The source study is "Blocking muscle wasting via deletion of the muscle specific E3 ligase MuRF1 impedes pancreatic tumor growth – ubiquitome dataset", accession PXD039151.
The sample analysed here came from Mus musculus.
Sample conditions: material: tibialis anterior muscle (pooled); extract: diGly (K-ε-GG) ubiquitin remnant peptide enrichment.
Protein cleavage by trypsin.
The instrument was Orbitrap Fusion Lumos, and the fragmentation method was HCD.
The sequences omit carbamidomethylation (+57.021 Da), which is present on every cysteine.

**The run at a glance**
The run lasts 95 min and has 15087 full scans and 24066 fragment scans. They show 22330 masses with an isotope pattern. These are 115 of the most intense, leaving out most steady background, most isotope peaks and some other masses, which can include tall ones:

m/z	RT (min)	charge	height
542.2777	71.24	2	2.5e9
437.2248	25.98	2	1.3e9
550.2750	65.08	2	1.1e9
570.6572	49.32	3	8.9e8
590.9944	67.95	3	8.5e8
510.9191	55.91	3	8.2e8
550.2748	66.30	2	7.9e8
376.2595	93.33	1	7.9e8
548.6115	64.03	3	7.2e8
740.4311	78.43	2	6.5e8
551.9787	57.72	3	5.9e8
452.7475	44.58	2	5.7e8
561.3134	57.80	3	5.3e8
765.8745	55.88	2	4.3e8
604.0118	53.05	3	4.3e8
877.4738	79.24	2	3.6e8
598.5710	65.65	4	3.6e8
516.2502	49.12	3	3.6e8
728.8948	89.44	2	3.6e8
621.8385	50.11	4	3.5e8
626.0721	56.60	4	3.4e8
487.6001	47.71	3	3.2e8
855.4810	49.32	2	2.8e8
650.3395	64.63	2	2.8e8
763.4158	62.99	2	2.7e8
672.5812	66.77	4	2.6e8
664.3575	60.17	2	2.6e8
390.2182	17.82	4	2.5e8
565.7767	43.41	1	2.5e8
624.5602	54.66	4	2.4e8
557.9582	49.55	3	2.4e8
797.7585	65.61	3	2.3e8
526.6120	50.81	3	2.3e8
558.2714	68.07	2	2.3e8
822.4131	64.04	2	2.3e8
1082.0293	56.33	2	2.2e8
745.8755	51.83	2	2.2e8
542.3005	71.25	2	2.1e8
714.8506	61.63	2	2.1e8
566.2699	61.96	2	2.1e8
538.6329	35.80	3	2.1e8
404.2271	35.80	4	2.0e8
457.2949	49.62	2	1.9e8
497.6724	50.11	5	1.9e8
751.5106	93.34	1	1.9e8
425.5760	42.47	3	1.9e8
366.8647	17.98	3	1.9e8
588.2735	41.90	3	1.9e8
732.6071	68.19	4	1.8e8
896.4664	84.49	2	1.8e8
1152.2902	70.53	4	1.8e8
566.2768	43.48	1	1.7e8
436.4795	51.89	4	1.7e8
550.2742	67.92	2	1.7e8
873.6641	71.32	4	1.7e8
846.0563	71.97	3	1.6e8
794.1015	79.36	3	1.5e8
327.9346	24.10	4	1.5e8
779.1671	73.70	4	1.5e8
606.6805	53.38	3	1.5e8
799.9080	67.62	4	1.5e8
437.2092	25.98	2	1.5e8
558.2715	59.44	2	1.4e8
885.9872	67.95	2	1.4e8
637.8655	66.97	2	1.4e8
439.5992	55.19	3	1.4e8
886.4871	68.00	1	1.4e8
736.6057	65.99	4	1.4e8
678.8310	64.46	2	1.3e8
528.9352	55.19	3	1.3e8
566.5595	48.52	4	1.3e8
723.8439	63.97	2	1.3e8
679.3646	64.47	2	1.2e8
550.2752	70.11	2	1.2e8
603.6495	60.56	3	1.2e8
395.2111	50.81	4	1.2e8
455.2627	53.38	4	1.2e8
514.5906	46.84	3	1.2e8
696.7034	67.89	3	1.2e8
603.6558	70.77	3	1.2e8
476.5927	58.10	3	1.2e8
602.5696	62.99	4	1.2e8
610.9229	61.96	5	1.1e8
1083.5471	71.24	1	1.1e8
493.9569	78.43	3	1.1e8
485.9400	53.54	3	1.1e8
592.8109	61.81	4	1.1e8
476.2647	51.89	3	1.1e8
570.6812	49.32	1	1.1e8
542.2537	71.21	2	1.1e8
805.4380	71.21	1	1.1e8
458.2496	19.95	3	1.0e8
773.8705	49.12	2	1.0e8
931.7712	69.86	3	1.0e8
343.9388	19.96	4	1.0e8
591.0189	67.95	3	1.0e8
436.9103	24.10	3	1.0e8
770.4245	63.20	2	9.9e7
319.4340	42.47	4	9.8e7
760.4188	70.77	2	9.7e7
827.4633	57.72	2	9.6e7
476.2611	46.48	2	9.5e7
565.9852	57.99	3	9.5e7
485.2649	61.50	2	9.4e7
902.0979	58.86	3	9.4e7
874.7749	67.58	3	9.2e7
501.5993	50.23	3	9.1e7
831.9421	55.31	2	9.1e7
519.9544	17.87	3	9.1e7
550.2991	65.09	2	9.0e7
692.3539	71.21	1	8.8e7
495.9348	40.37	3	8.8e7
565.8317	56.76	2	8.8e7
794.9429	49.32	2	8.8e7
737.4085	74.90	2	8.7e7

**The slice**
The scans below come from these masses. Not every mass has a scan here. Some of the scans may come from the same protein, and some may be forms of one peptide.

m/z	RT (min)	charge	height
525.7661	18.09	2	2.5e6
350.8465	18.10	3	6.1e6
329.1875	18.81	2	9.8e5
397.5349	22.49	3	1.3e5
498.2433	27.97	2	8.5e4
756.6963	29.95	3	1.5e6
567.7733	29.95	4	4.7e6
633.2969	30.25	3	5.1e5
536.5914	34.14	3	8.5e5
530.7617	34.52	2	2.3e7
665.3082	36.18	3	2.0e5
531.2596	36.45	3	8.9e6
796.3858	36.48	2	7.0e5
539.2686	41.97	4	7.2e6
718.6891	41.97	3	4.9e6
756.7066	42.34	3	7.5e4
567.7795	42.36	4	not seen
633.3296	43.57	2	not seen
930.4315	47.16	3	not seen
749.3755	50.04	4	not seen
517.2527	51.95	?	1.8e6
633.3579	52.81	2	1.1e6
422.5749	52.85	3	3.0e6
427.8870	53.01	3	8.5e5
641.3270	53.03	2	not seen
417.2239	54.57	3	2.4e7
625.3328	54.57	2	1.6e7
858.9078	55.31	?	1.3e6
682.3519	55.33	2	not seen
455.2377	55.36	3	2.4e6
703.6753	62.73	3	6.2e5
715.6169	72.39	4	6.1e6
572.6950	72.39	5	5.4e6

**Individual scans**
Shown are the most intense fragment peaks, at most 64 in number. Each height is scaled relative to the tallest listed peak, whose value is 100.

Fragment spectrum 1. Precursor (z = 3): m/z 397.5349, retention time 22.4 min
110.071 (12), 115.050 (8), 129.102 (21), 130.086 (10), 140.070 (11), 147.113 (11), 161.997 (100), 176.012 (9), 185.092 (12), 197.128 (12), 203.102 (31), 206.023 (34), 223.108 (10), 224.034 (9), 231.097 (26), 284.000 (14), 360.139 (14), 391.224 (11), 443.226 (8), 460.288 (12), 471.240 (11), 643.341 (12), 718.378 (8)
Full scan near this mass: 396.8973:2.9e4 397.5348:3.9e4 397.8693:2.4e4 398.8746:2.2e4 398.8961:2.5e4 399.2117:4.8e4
Likeliest peptide: TEELEEAK(gg)K [99%]
Source protein: Myosin-4 (Myh4, Q5SX39) (or a close relative)
Assignments: 203.102 -> a2, 231.097 -> b2, 129.102 -> y1-18, 360.139 -> b3, 460.288 -> y3, 147.113 -> y1, 130.086 -> y1-17, 718.378 -> y5, 443.226 -> int. EAK(gg)

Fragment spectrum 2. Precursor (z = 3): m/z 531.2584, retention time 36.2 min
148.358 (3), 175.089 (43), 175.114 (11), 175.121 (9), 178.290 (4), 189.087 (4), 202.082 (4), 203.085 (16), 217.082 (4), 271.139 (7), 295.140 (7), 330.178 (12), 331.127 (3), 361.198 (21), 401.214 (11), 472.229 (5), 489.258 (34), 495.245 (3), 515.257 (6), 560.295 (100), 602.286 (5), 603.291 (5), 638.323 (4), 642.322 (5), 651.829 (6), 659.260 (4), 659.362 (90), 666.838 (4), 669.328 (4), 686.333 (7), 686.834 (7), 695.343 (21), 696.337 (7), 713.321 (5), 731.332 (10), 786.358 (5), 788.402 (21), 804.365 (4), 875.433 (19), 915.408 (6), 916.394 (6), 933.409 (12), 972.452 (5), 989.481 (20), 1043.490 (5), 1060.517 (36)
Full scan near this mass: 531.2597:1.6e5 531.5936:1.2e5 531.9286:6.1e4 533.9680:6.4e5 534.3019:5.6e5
Likeliest peptide: AMSK(gg)ANSEVAQWR [99%]
Source protein: Myosin-4 (Myh4, Q5SX39) (or a close relative)
Assignments: 560.295 -> y4, 659.362 -> y5, 175.089 -> a2, 1060.517 -> y9, 489.258 -> y3, 361.198 -> y2, 788.402 -> y6, 695.343 -> y11^2, 989.481 -> y8, 875.433 -> y7, 203.085 -> b2, 330.178 -> int. SK(gg), 933.409 -> b8, 401.214 -> int. SK(gg)A, 175.121 -> y1, 686.834 -> y11-17^2, 686.333 -> y11-18^2, 916.394 -> b8-17, 515.257 -> int. SK(gg)AN, 651.829 -> y10^2, 915.408 -> b8-18, 1043.490 -> y9-17, 603.291 -> b5, 472.229 -> y3-17, 972.452 -> y8-17, 786.358 -> b7-18, 217.082 -> int. SE, 202.082 -> int. NS, 189.087 -> int. SE-28, 804.365 -> b7, 495.245 -> y8^2, 331.127 -> int. NSE

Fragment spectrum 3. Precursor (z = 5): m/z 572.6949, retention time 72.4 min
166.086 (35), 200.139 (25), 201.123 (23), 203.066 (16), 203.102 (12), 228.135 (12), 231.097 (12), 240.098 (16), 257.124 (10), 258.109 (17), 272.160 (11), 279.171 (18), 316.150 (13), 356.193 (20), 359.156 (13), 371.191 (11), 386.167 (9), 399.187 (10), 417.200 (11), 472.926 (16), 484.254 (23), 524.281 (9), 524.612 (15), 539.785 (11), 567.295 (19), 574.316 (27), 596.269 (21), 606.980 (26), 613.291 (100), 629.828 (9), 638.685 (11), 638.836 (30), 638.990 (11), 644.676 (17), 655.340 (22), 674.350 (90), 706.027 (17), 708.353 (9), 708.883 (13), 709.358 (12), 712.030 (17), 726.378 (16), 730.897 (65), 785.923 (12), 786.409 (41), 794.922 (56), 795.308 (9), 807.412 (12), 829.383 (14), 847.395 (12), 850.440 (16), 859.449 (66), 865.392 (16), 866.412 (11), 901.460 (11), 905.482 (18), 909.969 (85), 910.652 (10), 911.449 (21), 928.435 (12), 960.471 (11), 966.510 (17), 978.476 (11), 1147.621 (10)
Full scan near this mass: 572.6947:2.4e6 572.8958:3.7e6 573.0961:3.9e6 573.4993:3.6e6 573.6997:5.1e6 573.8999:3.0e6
Likeliest peptide: NLQQEISDLTEQIAEGGKHIHELEK [99%]
Source protein: Myosin-4 (Myh4, Q5SX39) (or a close relative)
Assignments: 613.291 -> b5, 674.350 -> y12^2, 909.969 -> y16^2, 859.449 -> y15^2, 730.897 -> y13^2, 794.922 -> y14^2, 786.409 -> y14-17^2, 638.836 -> y11^2, 574.316 -> y10^2, 606.980 -> y16^3, 200.139 -> a2, 201.123 -> int. IS, 484.254 -> b4, 655.340 -> y5, 596.269 -> b5-17, 356.193 -> b3, 905.482 -> y7, 966.510 -> y17^2, 712.030 -> y19^3, 644.676 -> y17^3, 258.109 -> int. QE, 240.098 -> int. QE-18, 203.066 -> int. SD, 850.440 -> y15-18^2, 726.378 -> b6, 316.150 -> int. ISD, 359.156 -> int. TEQ, 231.097 -> int. TE, 928.435 -> b8, 785.923 -> y14-18^2, 709.358 -> b6-17, 228.135 -> b2, 203.102 -> int. TE-28, 901.460 -> y16-17^2, 417.200 -> int. SDLT, 371.191 -> int. QEI, 1147.621 -> y10, 257.124 -> int. QQ, 386.167 -> int. QQE, 629.828 -> y11-18^2

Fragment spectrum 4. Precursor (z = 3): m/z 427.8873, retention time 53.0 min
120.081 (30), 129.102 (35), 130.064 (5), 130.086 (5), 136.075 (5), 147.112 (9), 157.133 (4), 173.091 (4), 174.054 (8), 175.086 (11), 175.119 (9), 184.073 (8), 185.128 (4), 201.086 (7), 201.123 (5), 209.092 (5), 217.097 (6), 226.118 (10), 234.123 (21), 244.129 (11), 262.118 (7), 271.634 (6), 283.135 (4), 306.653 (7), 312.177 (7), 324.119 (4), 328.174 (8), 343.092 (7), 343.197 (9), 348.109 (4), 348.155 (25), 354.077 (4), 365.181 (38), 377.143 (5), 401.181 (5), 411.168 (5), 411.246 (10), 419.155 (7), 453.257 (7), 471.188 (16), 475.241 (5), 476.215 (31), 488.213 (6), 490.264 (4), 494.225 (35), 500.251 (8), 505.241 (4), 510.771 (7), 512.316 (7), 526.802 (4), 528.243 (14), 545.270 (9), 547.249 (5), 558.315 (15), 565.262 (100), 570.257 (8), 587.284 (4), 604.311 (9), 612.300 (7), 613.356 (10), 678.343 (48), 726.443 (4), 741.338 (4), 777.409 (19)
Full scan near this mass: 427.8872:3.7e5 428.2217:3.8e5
Likeliest peptide: NFDKVLAEW(diox)K [90%]
Source protein: Myosin-4 (Myh4, Q5SX39) (or a close relative)
Assignments: 565.262 -> y4, 678.343 -> y5, 365.181 -> y2, 129.102 -> y1-18, 494.225 -> y3, 476.215 -> y3-18, 120.081 -> imm F, 348.155 -> y2-17, 234.123 -> a2, 777.409 -> y6, 244.129 -> int. DK, 147.112 -> y1, 604.311 -> b5, 343.197 -> int. DKV, 453.257 -> y7^2, 510.771 -> y8^2, 262.118 -> b2, 201.086 -> int. AE, 419.155 -> int. AEW(diox), 488.213 -> b4-17, 130.086 -> y1-17, 547.249 -> y4-18, 377.143 -> b3, 283.135 -> y4^2, 587.284 -> b5-17, 157.133 -> int. LA-28, 490.264 -> int. FDKV, 173.091 -> int. AE-28, 505.241 -> b4, 185.128 -> int. LA

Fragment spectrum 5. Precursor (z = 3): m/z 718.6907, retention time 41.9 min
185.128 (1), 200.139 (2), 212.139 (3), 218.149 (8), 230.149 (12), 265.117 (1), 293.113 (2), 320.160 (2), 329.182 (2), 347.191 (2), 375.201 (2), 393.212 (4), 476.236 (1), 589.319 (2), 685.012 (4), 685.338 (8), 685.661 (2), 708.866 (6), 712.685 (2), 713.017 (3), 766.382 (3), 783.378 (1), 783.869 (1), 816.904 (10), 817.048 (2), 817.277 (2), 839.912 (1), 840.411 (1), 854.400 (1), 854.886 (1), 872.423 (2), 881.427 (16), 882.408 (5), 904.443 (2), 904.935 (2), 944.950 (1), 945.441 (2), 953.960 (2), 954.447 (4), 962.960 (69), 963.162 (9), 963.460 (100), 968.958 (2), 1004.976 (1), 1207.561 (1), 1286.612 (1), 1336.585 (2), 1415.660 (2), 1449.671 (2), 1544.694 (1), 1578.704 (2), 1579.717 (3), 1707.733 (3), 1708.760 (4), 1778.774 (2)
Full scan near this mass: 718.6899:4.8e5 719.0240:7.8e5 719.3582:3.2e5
Likeliest peptide: TKYETDAIQRTEELEEAK [99%]
Source protein: Myosin-4 (Myh4, Q5SX39) (or a close relative)
Assignments: 963.460 -> y16^2+i, 962.960 -> y16^2, 881.427 -> y15^2, 230.149 -> b2, 816.904 -> y14^2, 218.149 -> y2, 708.866 -> y12^2, 954.447 -> y16-17^2, 393.212 -> b3, 212.139 -> b2-18, 713.017 -> parent-17^3, 766.382 -> y13^2, 953.960 -> y16-18^2, 347.191 -> y3, 968.958 -> b16^2, 872.423 -> y15-18^2, 329.182 -> y3-18, 293.113 -> int. YE, 375.201 -> b3-18, 712.685 -> parent-18^3, 200.139 -> y2-18, 589.319 -> y5, 904.443 -> b15^2, 185.128 -> int. AI, 476.236 -> y4, 783.378 -> b13^2, 840.411 -> b14^2+i, 265.117 -> int. YE-28, 839.912 -> b14^2

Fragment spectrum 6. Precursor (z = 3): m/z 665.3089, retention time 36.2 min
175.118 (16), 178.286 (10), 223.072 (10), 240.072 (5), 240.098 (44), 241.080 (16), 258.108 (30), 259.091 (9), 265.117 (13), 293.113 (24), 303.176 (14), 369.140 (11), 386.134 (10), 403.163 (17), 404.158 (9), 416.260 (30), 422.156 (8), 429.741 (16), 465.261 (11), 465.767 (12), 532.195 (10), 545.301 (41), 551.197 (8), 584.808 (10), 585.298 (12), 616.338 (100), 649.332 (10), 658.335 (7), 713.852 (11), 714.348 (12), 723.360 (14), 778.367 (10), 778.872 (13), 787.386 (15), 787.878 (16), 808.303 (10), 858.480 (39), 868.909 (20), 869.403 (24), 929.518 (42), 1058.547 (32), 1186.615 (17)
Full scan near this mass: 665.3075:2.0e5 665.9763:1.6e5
Likeliest peptide: EQYEEEQEAK(gg)AELQR [99%]
Source protein: Myosin-4 (Myh4, Q5SX39) (or a close relative)
Assignments: 616.338 -> y5, 240.098 -> b2-18, 929.518 -> y7, 545.301 -> y4, 858.480 -> y6, 1058.547 -> y8, 258.108 -> b2, 416.260 -> y3, 293.113 -> int. YE, 868.909 -> y13^2, 403.163 -> b3-18, 1186.615 -> y9, 175.118 -> y1, 429.741 -> y6^2, 241.080 -> b2-17, 787.386 -> y12^2, 303.176 -> y2, 778.872 -> y12-17^2, 265.117 -> int. YE-28, 585.298 -> y9-17^2, 714.348 -> y11-17^2, 465.767 -> y7^2+i, 713.852 -> y11-18^2, 465.261 -> y7^2, 808.303 -> b6, 532.195 -> b4-18, 649.332 -> y10-18^2, 778.367 -> y12-18^2, 584.808 -> y9-18^2, 259.091 -> int. EE, 551.197 -> int. YEEE, 422.156 -> int. YEE, 658.335 -> y10^2

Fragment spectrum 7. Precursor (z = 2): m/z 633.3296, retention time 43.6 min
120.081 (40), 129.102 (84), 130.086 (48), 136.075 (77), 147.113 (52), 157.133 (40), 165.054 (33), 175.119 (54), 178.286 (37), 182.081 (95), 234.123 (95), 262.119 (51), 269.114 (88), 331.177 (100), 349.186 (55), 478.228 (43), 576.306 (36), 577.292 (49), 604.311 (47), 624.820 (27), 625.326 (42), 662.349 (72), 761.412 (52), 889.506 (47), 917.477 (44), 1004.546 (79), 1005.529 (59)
Against scan 4, this peptide measures about 16.00 Da lighter. Shared peaks include that scan's b2, b5 and y1. Moved by the same mass: scan 4's y2 to 349.186, y3 to 478.228, y5 to 662.349, y6 to 761.412.
Likeliest peptide: NFDKVLAEW(ox)K [90%]
Source protein: Myosin-4 (Myh4, Q5SX39) (or a close relative)
Assignments: 331.177 -> y2-18, 234.123 -> a2, 129.102 -> y1-18, 1004.546 -> y8, 662.349 -> y5, 349.186 -> y2, 147.113 -> y1, 761.412 -> y6, 262.119 -> b2, 130.086 -> y1-17, 604.311 -> b5, 889.506 -> y7, 917.477 -> b8, 478.228 -> y3, 625.326 -> parent-17^2+i, 120.081 -> imm F, 576.306 -> y9^2, 624.820 -> parent-17^2

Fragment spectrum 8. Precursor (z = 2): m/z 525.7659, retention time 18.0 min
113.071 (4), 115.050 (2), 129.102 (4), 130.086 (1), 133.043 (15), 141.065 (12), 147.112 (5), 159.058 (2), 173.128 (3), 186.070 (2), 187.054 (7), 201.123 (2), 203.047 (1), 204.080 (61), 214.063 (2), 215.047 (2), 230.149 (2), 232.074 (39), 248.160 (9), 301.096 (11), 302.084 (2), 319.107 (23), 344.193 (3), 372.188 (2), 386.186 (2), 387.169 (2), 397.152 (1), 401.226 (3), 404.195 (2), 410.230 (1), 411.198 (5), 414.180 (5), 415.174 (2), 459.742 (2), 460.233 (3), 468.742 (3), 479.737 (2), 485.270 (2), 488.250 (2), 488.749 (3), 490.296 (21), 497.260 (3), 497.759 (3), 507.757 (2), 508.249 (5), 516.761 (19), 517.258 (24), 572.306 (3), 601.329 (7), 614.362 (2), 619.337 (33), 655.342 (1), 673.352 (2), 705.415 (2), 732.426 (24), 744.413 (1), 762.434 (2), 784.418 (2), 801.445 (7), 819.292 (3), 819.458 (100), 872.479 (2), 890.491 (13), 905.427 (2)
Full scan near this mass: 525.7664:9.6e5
Likeliest peptide: CASLEK(gg)TK [99%]
Source protein: Myosin-4 (Myh4, Q5SX39) (or a close relative)
Assignments: 819.458 -> y6, 204.080 -> a2, 232.074 -> b2, 619.337 -> y4, 517.258 -> parent-18^2+i, 732.426 -> y5, 319.107 -> b3, 490.296 -> y3, 516.761 -> parent-18^2, 133.043 -> a1, 890.491 -> y7, 301.096 -> b3-18, 248.160 -> y2, 601.329 -> y4-18, 801.445 -> y6-18, 414.180 -> b4-18, 147.112 -> y1, 129.102 -> y1-18, 572.306 -> int. SLEK(gg), 173.128 -> int. SL-28, 344.193 -> int. K(gg)T, 401.226 -> y6-18^2, 372.188 -> int. EK(gg), 201.123 -> int. SL, 230.149 -> y2-18, 214.063 -> b2-18, 872.479 -> y7-18, 485.270 -> int. LEK(gg), 410.230 -> y6^2, 130.086 -> y1-17

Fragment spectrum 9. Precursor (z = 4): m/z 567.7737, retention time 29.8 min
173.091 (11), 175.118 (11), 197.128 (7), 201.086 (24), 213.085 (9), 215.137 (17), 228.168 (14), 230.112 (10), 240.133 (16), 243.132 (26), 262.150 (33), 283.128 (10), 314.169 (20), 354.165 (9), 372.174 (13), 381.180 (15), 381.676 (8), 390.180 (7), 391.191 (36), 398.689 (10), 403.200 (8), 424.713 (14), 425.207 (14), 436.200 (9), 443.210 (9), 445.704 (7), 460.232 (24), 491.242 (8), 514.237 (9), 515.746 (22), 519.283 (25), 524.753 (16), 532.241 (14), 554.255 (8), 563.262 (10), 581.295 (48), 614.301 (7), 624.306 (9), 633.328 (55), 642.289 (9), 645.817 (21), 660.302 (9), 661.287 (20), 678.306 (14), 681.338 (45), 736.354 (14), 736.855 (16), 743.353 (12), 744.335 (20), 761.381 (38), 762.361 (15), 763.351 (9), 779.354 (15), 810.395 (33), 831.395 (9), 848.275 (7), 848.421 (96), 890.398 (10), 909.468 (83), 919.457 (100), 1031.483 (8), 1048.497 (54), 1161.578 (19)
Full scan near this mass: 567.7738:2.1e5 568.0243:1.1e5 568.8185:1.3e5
Likeliest peptide: QKYEETQAELEASQK(gg)ESR [99%]
Source protein: Myosin-4 (Myh4, Q5SX39)
Assignments: 919.457 -> y7, 848.421 -> y6, 633.328 -> y4, 1048.497 -> y8, 581.295 -> y9^2, 681.338 -> y11^2, 761.381 -> y5, 391.191 -> y3, 262.150 -> y2, 243.132 -> int. EL, 460.232 -> y7^2, 201.086 -> int. AE, 515.746 -> y8-18^2, 645.817 -> y10^2, 314.169 -> int. AEL, 661.287 -> b5-17, 1161.578 -> y9, 215.137 -> int. EL-28, 736.855 -> y12-17^2, 240.133 -> b2-17, 524.753 -> y8^2, 779.354 -> b6, 381.180 -> b6-18^2, 678.306 -> b5, 532.241 -> b4-17, 424.713 -> y6^2, 736.354 -> y12-18^2, 372.174 -> int. ELE, 173.091 -> int. AE-28, 175.118 -> y1, 230.112 -> int. TQ, 443.210 -> int. AELE, 660.302 -> b5-18, 831.395 -> y6-17, 354.165 -> int. ELE-18, 1031.483 -> y8-17, 554.255 -> b9^2, 403.200 -> b3-17, 390.180 -> b6^2

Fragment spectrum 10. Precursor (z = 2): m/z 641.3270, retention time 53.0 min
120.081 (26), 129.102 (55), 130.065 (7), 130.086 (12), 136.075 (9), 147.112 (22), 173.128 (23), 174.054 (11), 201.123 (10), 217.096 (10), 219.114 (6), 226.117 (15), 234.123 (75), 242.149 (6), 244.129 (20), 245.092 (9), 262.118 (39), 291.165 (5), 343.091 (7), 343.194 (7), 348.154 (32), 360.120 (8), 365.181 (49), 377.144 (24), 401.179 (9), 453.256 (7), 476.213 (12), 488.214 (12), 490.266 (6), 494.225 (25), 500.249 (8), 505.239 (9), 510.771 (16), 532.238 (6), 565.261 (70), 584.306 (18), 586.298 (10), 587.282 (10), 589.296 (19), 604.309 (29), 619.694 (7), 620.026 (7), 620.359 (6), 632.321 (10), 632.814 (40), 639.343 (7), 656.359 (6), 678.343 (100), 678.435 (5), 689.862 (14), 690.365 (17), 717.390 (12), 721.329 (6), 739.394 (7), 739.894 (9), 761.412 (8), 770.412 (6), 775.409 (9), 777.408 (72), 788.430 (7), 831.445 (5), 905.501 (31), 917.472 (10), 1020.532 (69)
The same neutral mass as scan 4, in a different charge state and at about the same time. The peaks in common include that scan's y1, y2, y3, y4, y5, y6, y7^2 and y8^2.
Likeliest peptide: NFDKVLAEW(diox)K [90%]
Source protein: Myosin-4 (Myh4, Q5SX39) (or a close relative)
Assignments: 678.343 -> y5, 234.123 -> a2, 777.408 -> y6, 565.261 -> y4, 1020.532 -> y8, 129.102 -> y1-18, 365.181 -> y2, 632.814 -> parent-17^2, 262.118 -> b2, 348.154 -> y2-17, 905.501 -> y7, 604.309 -> b5, 120.081 -> imm F, 494.225 -> y3, 377.144 -> b3, 147.112 -> y1, 244.129 -> int. DK, 584.306 -> y9^2, 510.771 -> y8^2, 488.214 -> b4-17, 130.086 -> y1-17, 476.213 -> y3-18, 717.390 -> b6, 632.321 -> parent-18^2, 917.472 -> b8, 587.282 -> b5-17, 586.298 -> b5-18, 245.092 -> b2-17, 505.239 -> b4, 360.120 -> b3-17, 453.256 -> y7^2, 788.430 -> b7, 770.412 -> b7-18, 532.238 -> int. LAEW(diox), 490.266 -> int. FDKV

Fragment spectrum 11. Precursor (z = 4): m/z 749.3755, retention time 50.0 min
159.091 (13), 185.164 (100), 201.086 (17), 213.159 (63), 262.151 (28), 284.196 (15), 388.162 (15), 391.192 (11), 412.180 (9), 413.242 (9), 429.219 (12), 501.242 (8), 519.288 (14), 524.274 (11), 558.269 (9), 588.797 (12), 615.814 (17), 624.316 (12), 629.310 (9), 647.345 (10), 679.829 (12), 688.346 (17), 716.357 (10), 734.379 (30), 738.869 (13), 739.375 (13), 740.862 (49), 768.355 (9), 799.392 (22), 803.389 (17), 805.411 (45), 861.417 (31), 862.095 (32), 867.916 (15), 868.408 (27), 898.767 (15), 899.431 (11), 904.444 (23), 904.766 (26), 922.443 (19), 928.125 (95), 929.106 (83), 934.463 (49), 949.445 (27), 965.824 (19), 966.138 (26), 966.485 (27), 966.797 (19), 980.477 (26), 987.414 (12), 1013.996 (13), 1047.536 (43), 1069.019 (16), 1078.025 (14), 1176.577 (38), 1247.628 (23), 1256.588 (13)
Likeliest peptide: VLAEWK(gg)QKYEETQAELEASQKESR [55%]; VLAEWKQK(gg)YEETQAELEASQKESR [45%]
Positional isomers that this scan does not fully resolve.
Source protein: Myosin-4 (Myh4, Q5SX39)
Assignments for the leading candidate: 185.164 -> a2, 928.125 -> y22^3, 213.159 -> b2, 934.463 -> y8, 805.411 -> y7, 1047.536 -> y9, 1176.577 -> y10, 861.417 -> y20^3, 734.379 -> y6, 262.151 -> y2, 949.445 -> y16^2, 1247.628 -> y11, 904.444 -> y21^3, 799.392 -> y19^3, 965.824 -> y23^3, 803.389 -> y14^2, 688.346 -> y12^2, 615.814 -> y11-17^2, 201.086 -> int. AE, 1069.019 -> y18-17^2, 284.196 -> b3, 867.916 -> y15^2, 519.288 -> y4, 159.091 -> imm W, 739.375 -> y13^2+i, 738.869 -> y13^2, 679.829 -> y12-17^2, 588.797 -> y10^2, 624.316 -> y11^2, 524.274 -> y9^2, 391.192 -> y3, 647.345 -> y5, 716.357 -> y6-18, 413.242 -> b4, 558.269 -> int. EWK(gg)

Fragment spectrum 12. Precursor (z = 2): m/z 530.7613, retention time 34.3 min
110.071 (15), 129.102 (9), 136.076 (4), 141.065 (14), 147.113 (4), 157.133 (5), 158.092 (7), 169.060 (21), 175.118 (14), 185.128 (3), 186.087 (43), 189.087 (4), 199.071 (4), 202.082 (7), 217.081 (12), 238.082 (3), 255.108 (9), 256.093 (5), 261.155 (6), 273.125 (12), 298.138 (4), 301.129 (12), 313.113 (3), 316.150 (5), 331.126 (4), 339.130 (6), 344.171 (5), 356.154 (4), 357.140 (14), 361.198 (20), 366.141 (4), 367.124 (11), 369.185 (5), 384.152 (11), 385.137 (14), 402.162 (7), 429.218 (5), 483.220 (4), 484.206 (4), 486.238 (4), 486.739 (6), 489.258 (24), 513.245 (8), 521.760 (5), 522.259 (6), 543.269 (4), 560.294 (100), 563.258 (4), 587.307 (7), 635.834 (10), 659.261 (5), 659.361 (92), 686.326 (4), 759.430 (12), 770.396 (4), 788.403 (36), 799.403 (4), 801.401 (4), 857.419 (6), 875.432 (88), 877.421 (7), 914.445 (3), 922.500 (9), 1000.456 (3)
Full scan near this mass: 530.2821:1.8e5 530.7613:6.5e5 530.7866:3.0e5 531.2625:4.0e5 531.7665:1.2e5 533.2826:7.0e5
Against scan 2, this peptide measures about 531.25 Da lighter. Shared peaks include scan 2's y1, y2, y3, y4, y5, y6 and y7. Shifted by that mass: scan 2's b8 to 402.162 (b4 here).
Likeliest peptide: ANSEVAQWR [99%]
Source protein: Myosin-4 (Myh4, Q5SX39) (or a close relative)
Assignments: 560.294 -> y4, 659.361 -> y5, 875.432 -> y7, 186.087 -> b2, 788.403 -> y6, 489.258 -> y3, 169.060 -> b2-17, 361.198 -> y2, 385.137 -> b4-17, 175.118 -> y1, 217.081 -> int. SE, 384.152 -> b4-18, 255.108 -> b3-18, 158.092 -> a2, 402.162 -> b4, 202.082 -> int. NS, 857.419 -> y7-18, 522.259 -> parent-18^2+i, 344.171 -> y2-17, 429.218 -> y7-18^2, 256.093 -> b3-17, 521.760 -> parent-18^2, 316.150 -> int. SEV, 298.138 -> int. SEV-18, 189.087 -> int. SE-28, 543.269 -> y4-17, 199.071 -> int. SE-18, 331.126 -> int. NSE, 770.396 -> y6-18, 484.206 -> b5-17, 486.238 -> y8-18^2, 483.220 -> b5-18, 313.113 -> int. NSE-18
Probable co-eluting peptide: HYGGLTGLNK [z=2] - 147.113 -> y1, 261.155 -> y2, 301.129 -> b2, 686.326 -> b7, 759.430 -> y8, 799.403 -> b8, 922.500 -> y9

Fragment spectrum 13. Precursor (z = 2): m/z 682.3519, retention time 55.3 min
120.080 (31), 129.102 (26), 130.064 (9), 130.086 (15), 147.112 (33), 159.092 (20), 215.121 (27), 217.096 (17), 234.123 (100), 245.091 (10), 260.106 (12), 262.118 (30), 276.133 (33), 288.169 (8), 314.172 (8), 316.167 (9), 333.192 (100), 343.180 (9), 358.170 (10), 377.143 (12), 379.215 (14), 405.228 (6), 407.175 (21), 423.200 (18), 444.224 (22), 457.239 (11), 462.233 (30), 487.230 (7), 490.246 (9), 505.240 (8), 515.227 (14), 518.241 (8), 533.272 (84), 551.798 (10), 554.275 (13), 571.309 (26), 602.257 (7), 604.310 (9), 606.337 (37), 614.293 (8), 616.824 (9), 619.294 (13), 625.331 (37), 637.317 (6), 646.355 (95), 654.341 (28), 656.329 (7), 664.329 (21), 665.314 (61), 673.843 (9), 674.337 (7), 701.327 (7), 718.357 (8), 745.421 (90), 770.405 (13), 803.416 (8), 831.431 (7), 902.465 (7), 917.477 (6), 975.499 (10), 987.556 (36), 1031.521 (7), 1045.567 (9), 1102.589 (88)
Compared with scan 4, this peptide measures about 82.05 Da heavier. Shared peaks include that scan's b2, b3 and y1. Shifted by that mass, divided by the ion's charge: scan 4's y8^2 to 551.798.
Likeliest peptide: NFDK(gg)VLAEWK [99%]
Source protein: Myosin-4 (Myh4, Q5SX39) (or a close relative)
Assignments: 234.123 -> a2, 333.192 -> y2, 646.355 -> y5, 745.421 -> y6, 1102.589 -> y8, 533.272 -> y4, 625.331 -> y9^2, 987.556 -> y7, 147.112 -> y1, 120.080 -> imm F, 262.118 -> b2, 462.233 -> y3, 129.102 -> y1-18, 444.224 -> y3-18, 159.092 -> imm W, 130.086 -> y1-17, 377.143 -> b3, 457.239 -> int. DK(gg)V, 245.091 -> b2-17, 551.798 -> y8^2, 358.170 -> int. DK(gg), 316.167 -> y2-17, 604.310 -> int. FDK(gg)V, 673.843 -> parent-17^2, 616.824 -> y9-17^2, 718.357 -> b5, 314.172 -> int. LAE, 505.240 -> int. FDK(gg), 831.431 -> b6, 701.327 -> b5-17, 602.257 -> b4-17, 902.465 -> b7, 1031.521 -> b8

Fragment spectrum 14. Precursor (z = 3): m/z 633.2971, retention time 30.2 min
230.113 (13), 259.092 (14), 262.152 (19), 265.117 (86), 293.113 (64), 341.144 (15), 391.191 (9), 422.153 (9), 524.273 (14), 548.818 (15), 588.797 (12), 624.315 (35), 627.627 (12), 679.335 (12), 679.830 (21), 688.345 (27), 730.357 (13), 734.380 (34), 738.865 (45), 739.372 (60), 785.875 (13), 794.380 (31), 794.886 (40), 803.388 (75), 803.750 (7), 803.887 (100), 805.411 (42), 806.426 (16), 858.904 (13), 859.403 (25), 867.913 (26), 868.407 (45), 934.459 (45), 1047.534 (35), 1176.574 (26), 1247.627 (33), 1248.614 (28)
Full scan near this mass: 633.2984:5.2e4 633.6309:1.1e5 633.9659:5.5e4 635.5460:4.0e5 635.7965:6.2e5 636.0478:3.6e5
Likeliest peptide: YEETQAELEASQKESR [99%]
Source protein: Myosin-4 (Myh4, Q5SX39)
Assignments: 803.887 -> y14^2+i, 265.117 -> a2, 803.388 -> y14^2, 293.113 -> b2, 739.372 -> y13^2+i, 868.407 -> y15^2+i, 738.865 -> y13^2, 934.459 -> y8, 805.411 -> y7, 794.886 -> y14-17^2, 1047.534 -> y9, 624.315 -> y11^2, 734.380 -> y6, 1247.627 -> y11, 794.380 -> y14-18^2, 688.345 -> y12^2, 867.913 -> y15^2, 1176.574 -> y10, 859.403 -> y15-17^2, 679.830 -> y12-17^2, 262.152 -> y2, 524.273 -> y9^2, 259.092 -> int. EE, 230.113 -> int. TQ, 730.357 -> y13-17^2, 858.904 -> y15-18^2, 679.335 -> y12-18^2, 627.627 -> parent-17^3, 588.797 -> y10^2, 391.191 -> y3, 422.153 -> b3

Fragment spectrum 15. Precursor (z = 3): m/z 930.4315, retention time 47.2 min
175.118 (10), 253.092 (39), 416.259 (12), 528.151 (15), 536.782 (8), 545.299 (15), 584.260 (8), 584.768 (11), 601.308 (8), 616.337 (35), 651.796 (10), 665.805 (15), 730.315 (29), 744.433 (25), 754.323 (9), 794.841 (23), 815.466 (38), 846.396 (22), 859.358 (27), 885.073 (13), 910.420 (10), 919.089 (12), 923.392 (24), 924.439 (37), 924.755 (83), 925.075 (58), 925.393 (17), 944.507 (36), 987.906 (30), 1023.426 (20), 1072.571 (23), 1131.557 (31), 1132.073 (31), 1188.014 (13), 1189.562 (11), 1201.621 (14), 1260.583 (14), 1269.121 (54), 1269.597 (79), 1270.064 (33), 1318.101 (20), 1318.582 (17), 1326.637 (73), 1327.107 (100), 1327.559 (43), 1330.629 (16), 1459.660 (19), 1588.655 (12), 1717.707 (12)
Compared with scan 6, the neutral mass is about 795.37 Da heavier. Recurring here: scan 6's y1, y3, y4 and y5.
Likeliest peptide: HDCDLLREQYEEEQEAKAELQR [99%]
Source protein: Myosin-4 (Myh4, Q5SX39) (or a close relative)
Assignments: 924.755 -> parent-17^3, 1326.637 -> y21^2, 1269.121 -> y20^2, 253.092 -> b2, 815.466 -> y7, 924.439 -> parent-18^3, 944.507 -> y8, 616.337 -> y5, 1131.557 -> y18^2, 987.906 -> b15^2, 730.315 -> b11^2, 859.358 -> b13^2, 744.433 -> y6, 923.392 -> b14^2, 794.841 -> b12^2, 1072.571 -> y9, 846.396 -> y20^3, 1023.426 -> b16^2, 1318.101 -> y21-17^2, 528.151 -> b4, 665.805 -> b10^2, 545.299 -> y4, 1260.583 -> y20-17^2, 1201.621 -> y10, 416.259 -> y3, 1717.707 -> b13, 1588.655 -> b12, 175.118 -> y1, 910.420 -> b7, 754.323 -> b6, 584.260 -> b9^2, 601.308 -> y10^2, 536.782 -> y9^2

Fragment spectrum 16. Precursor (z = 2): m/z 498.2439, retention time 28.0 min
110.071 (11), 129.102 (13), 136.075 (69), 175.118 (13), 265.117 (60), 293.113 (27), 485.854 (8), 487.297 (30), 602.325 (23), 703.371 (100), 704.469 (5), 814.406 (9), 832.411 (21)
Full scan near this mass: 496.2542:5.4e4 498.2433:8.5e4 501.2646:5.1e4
Likeliest peptide: YETDAIQR [99%]
Source protein: Myosin-4 (Myh4, Q5SX39) (or a close relative)
Assignments: 703.371 -> y6, 136.075 -> imm Y, 265.117 -> a2, 487.297 -> y4, 293.113 -> b2, 602.325 -> y5, 832.411 -> y7, 175.118 -> y1, 814.406 -> y7-18

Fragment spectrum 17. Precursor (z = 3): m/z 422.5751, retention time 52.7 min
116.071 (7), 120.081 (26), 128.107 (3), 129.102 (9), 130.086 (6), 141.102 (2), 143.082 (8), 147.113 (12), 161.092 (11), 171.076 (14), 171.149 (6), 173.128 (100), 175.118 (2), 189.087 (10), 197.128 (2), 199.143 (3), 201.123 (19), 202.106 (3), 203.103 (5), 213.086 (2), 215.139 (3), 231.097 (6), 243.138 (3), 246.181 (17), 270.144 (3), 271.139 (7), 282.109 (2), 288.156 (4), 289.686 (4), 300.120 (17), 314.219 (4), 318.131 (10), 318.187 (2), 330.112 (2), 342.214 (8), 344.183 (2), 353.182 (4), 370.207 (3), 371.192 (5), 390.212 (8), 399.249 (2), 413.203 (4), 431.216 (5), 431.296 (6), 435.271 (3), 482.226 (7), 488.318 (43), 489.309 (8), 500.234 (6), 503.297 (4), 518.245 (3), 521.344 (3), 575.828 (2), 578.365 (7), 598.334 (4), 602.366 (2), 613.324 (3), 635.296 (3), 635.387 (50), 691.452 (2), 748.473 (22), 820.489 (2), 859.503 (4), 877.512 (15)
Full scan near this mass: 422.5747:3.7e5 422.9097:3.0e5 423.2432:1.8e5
Likeliest peptide: SLSTELFK(gg)VK [99%]
Source protein: Myosin-4 (Myh4, Q5SX39)
Assignments: 173.128 -> a2, 635.387 -> y4, 488.318 -> y3, 120.081 -> imm F, 748.473 -> y5, 201.123 -> b2, 300.120 -> int. STE-18, 246.181 -> y2, 877.512 -> y6, 171.076 -> int. ST-18, 147.113 -> y1, 161.092 -> int. ST-28, 189.087 -> int. ST, 318.131 -> int. STE, 129.102 -> y1-18, 342.214 -> int. K(gg)V, 390.212 -> int. FK(gg), 231.097 -> int. TE, 130.086 -> y1-17, 500.234 -> b5-18, 371.192 -> b4-18, 431.216 -> int. LSTE, 203.103 -> int. TE-28, 288.156 -> b3, 503.297 -> int. LFK(gg), 314.219 -> int. K(gg)V-28, 859.503 -> y6-18, 518.245 -> b5, 613.324 -> b6-18, 270.144 -> b3-18, 602.366 -> int. LFK(gg)V, 213.086 -> int. TE-18, 344.183 -> int. TEL

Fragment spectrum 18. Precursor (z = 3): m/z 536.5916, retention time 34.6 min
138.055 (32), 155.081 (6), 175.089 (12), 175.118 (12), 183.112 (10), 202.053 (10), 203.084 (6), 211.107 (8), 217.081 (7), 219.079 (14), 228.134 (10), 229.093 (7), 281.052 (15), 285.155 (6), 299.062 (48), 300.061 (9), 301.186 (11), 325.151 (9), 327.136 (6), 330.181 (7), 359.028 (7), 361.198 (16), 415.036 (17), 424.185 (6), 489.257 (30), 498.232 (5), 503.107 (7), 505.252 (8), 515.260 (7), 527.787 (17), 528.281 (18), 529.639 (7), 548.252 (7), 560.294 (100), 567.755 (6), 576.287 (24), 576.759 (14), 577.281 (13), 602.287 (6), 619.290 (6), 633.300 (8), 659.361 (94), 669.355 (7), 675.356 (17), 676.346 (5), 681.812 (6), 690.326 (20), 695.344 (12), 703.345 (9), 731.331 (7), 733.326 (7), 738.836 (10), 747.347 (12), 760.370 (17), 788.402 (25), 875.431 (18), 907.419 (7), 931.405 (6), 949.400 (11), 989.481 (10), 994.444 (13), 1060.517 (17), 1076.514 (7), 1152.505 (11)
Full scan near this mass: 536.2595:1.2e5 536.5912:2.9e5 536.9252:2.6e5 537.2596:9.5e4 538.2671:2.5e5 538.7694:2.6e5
Against scan 2, the neutral mass is about 16.00 Da heavier. Shared peaks include scan 2's y3, y4, y5, y6, y7, y8, y9 and y11^2. Moved by the same mass: scan 2's b2 to 219.079, b5 to 619.290, b8 to 949.400.
Likeliest peptide: AM(ox)SK(gg)ANSEVAQWR [99%]
Source protein: Myosin-4 (Myh4, Q5SX39) (or a close relative)
Assignments: 560.294 -> y4, 659.361 -> y5, 489.257 -> y3, 788.402 -> y6, 875.431 -> y7, 1060.517 -> y9, 361.198 -> y2, 219.079 -> b2, 695.344 -> y11^2, 175.118 -> y1, 949.400 -> b8, 989.481 -> y8, 548.252 -> b4, 733.326 -> b6, 217.081 -> int. SE, 515.260 -> parent-64^3, 330.181 -> y5^2, 931.405 -> b8-18, 155.081 -> b2-64, 619.290 -> b5

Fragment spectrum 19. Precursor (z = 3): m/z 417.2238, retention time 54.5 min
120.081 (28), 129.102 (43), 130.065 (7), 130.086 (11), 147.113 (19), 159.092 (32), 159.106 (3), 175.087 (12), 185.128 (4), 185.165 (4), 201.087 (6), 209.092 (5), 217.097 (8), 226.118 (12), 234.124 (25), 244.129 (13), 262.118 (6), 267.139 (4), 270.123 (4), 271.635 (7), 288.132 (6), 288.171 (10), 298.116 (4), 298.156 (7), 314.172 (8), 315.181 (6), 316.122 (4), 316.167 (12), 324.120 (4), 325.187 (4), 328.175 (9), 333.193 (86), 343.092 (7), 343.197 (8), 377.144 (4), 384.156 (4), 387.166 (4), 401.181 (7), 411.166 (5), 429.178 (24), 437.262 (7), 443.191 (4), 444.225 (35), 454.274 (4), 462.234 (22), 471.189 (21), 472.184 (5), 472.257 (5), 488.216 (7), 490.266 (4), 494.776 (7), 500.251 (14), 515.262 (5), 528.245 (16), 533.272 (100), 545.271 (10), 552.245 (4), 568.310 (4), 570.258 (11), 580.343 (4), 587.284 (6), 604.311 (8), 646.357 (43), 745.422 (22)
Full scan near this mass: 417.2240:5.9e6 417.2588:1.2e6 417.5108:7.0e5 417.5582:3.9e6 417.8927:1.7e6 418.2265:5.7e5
Against scan 7, the neutral mass is about 16.00 Da lighter. Recurring here: that scan's b2, b5 and y1. Shifted by that mass, divided by the ion's charge: scan 7's y2 to 333.193, y3 to 462.234, y5 to 646.357, y6 to 745.422, y9^2 to 568.310.
Likeliest peptide: NFDKVLAEWK [99%]
Source protein: Myosin-4 (Myh4, Q5SX39) (or a close relative)
Assignments: 533.272 -> y4, 333.193 -> y2, 129.102 -> y1-18, 646.357 -> y5, 444.225 -> y3-18, 159.092 -> imm W, 120.081 -> imm F, 234.124 -> a2, 462.234 -> y3, 745.422 -> y6, 147.113 -> y1, 500.251 -> int. LAEW, 244.129 -> int. DK, 316.167 -> y2-17, 130.086 -> y1-17, 604.311 -> b5, 314.172 -> int. LAE, 343.197 -> int. DKV, 494.776 -> y8^2, 437.262 -> y7^2, 488.216 -> b4-17, 262.118 -> b2, 315.181 -> y2-18, 587.284 -> b5-17, 201.087 -> int. AE, 515.262 -> y4-18, 185.128 -> int. LA, 377.144 -> b3, 490.266 -> int. FDKV, 568.310 -> y9^2, 387.166 -> int. AEW, 267.139 -> y4^2

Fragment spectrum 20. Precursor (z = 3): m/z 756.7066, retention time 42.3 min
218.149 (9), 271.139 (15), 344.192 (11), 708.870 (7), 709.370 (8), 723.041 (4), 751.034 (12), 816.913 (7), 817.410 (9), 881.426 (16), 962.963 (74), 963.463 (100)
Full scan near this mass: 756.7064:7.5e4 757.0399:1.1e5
Compared with scan 5, the neutral mass is about 114.05 Da heavier. Shared peaks include that scan's y2, y12^2, y14^2, y15^2 and y16^2. Moved by the same mass: that scan's b2 to 344.192.
Likeliest peptide: TK(gg)YETDAIQRTEELEEAK [90%]
Source protein: Myosin-4 (Myh4, Q5SX39) (or a close relative)
Assignments: 963.463 -> y16^2+i, 962.963 -> y16^2, 881.426 -> y15^2, 751.034 -> parent-17^3, 344.192 -> b2, 218.149 -> y2, 817.410 -> y14^2+i, 709.370 -> y12^2+i, 816.913 -> y14^2, 708.870 -> y12^2

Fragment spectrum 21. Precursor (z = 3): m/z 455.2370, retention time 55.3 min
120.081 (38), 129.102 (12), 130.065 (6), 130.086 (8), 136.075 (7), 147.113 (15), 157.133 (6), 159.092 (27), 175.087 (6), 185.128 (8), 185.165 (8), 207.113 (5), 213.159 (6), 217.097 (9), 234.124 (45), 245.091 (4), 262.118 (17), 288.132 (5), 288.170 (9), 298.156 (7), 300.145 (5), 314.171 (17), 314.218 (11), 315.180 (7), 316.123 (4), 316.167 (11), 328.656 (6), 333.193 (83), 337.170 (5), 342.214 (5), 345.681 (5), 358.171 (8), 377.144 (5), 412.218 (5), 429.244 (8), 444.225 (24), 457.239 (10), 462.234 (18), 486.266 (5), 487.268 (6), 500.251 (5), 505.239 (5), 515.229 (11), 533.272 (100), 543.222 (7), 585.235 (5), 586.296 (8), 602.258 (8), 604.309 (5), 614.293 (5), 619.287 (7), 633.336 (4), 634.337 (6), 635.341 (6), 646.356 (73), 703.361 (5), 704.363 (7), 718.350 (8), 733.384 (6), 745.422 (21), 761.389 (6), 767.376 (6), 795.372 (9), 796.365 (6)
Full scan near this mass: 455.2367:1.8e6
Same neutral mass as scan 13, in a different charge state and at about the same time. Shared peaks include that scan's b3, b5, y1, y2, y3, y4, y5 and y6.
Likeliest peptide: NFDK(gg)VLAEWK [99%]
Source protein: Myosin-4 (Myh4, Q5SX39) (or a close relative)
Assignments: 533.272 -> y4, 333.193 -> y2, 646.356 -> y5, 234.124 -> a2, 120.081 -> imm F, 159.092 -> imm W, 444.225 -> y3-18, 745.422 -> y6, 462.234 -> y3, 314.171 -> int. LAE, 262.118 -> b2, 147.113 -> y1, 129.102 -> y1-18, 314.218 -> int. K(gg)V-28, 316.167 -> y2-17, 457.239 -> int. DK(gg)V, 602.258 -> b4-17, 130.086 -> y1-17, 185.165 -> int. VL-28, 185.128 -> int. LA, 718.350 -> b5, 358.171 -> int. DK(gg), 315.180 -> y2-18, 619.287 -> b4, 157.133 -> int. LA-28, 213.159 -> int. VL, 604.309 -> int. FDK(gg)V, 377.144 -> b3, 505.239 -> int. FDK(gg), 342.214 -> int. K(gg)V, 500.251 -> int. LAEW, 245.091 -> b2-17

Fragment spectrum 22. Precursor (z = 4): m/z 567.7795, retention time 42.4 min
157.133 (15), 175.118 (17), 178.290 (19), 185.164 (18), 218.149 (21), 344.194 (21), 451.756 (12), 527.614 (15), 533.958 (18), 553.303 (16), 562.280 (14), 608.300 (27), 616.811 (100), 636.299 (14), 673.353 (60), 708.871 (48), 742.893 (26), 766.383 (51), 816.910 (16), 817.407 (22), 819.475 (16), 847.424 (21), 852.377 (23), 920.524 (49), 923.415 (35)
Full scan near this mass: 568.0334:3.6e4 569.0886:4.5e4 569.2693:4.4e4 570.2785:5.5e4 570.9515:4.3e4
The same neutral mass as scan 20, in a different charge state and at about the same time. The peaks in common include scan 20's b2, y2, y12^2 and y14^2.
Likeliest peptide: TK(gg)YETDAIQRTEELEEAK [90%]
Source protein: Myosin-4 (Myh4, Q5SX39) (or a close relative)
Assignments: 616.811 -> y10^2, 673.353 -> y11^2, 766.383 -> y13^2, 708.871 -> y12^2, 923.415 -> b7, 608.300 -> y10-17^2, 852.377 -> b6, 817.407 -> y14^2+i, 218.149 -> y2, 344.194 -> b2, 816.910 -> y14^2, 636.299 -> b4

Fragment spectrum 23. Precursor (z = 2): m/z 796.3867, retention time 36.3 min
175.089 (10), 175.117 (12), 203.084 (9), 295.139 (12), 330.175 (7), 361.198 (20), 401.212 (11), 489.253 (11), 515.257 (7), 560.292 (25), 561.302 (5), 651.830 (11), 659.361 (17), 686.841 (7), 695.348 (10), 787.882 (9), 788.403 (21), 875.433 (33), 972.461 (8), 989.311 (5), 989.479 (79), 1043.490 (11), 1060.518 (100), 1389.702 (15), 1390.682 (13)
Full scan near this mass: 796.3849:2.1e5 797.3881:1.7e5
The same neutral mass as scan 2, at another charge and at about the same time. The peaks in common include scan 2's y4, y5, y6, y7, y8, y9, y10^2 and y11^2.
Likeliest peptide: AMSK(gg)ANSEVAQWR [99%]
Source protein: Myosin-4 (Myh4, Q5SX39) (or a close relative)
Assignments: 1060.518 -> y9, 989.479 -> y8, 875.433 -> y7, 560.292 -> y4, 788.403 -> y6, 361.198 -> y2, 659.361 -> y5, 1389.702 -> y11, 175.117 -> y1, 401.212 -> int. SK(gg)A, 489.253 -> y3, 651.830 -> y10^2, 1043.490 -> y9-17, 695.348 -> y11^2, 175.089 -> a2, 203.084 -> b2, 787.882 -> parent-17^2, 972.461 -> y8-17, 686.841 -> y11-17^2, 515.257 -> int. SK(gg)AN, 330.175 -> int. SK(gg)

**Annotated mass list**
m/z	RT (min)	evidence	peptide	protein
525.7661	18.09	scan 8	CASLEK(gg)TK	Myh4 (or a close relative)
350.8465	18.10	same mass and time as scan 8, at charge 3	CASLEK(gg)TK	Myh4 (or a close relative)
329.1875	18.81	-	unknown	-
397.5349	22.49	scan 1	TEELEEAK(gg)K	Myh4 (or a close relative)
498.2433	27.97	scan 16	YETDAIQR	Myh4 (or a close relative)
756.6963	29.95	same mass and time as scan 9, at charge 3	QKYEETQAELEASQK(gg)ESR	Myh4
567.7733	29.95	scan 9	QKYEETQAELEASQK(gg)ESR	Myh4
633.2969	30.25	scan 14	YEETQAELEASQKESR	Myh4
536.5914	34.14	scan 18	AM(ox)SK(gg)ANSEVAQWR	Myh4 (or a close relative)
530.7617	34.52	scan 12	ANSEVAQWR	Myh4 (or a close relative)
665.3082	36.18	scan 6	EQYEEEQEAK(gg)AELQR	Myh4 (or a close relative)
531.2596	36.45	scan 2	AMSK(gg)ANSEVAQWR	Myh4 (or a close relative)
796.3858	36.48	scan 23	AMSK(gg)ANSEVAQWR	Myh4 (or a close relative)
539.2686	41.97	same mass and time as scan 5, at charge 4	TKYETDAIQRTEELEEAK	Myh4 (or a close relative)
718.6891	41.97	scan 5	TKYETDAIQRTEELEEAK	Myh4 (or a close relative)
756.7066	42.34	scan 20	TK(gg)YETDAIQRTEELEEAK	Myh4 (or a close relative)
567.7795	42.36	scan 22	TK(gg)YETDAIQRTEELEEAK	Myh4 (or a close relative)
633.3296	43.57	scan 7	NFDKVLAEW(ox)K	Myh4 (or a close relative)
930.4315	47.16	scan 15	HDCDLLREQYEEEQEAKAELQR	Myh4 (or a close relative)
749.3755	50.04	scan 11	VLAEWK(gg)QKYEETQAELEASQKESR (site uncertain)	Myh4
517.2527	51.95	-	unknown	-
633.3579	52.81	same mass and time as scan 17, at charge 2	SLSTELFK(gg)VK	Myh4
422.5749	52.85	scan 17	SLSTELFK(gg)VK	Myh4
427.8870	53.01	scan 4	NFDKVLAEW(diox)K	Myh4 (or a close relative)
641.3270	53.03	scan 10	NFDKVLAEW(diox)K	Myh4 (or a close relative)
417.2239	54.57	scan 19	NFDKVLAEWK	Myh4 (or a close relative)
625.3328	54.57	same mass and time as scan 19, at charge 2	NFDKVLAEWK	Myh4 (or a close relative)
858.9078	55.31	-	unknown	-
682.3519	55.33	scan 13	NFDK(gg)VLAEWK	Myh4 (or a close relative)
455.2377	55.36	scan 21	NFDK(gg)VLAEWK	Myh4 (or a close relative)
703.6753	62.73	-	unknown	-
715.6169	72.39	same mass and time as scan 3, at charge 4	NLQQEISDLTEQIAEGGKHIHELEK	Myh4 (or a close relative)
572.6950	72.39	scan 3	NLQQEISDLTEQIAEGGKHIHELEK	Myh4 (or a close relative)

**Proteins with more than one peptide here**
- Scans 1, 2, 3, 4, 5, 6, 7, 8, 9, 10, 11, 12, 13, 14, 15, 16, 17, 18, 19, 20, 21, 22 and 23: 14 peptides of Myosin-4 (Myh4, Q5SX39). These scans cover residues 1342-1395, 1415-1422, 1452-1489 and 1508-1532 of its 1939 residues. 10 of the peptides could also come from a close relative.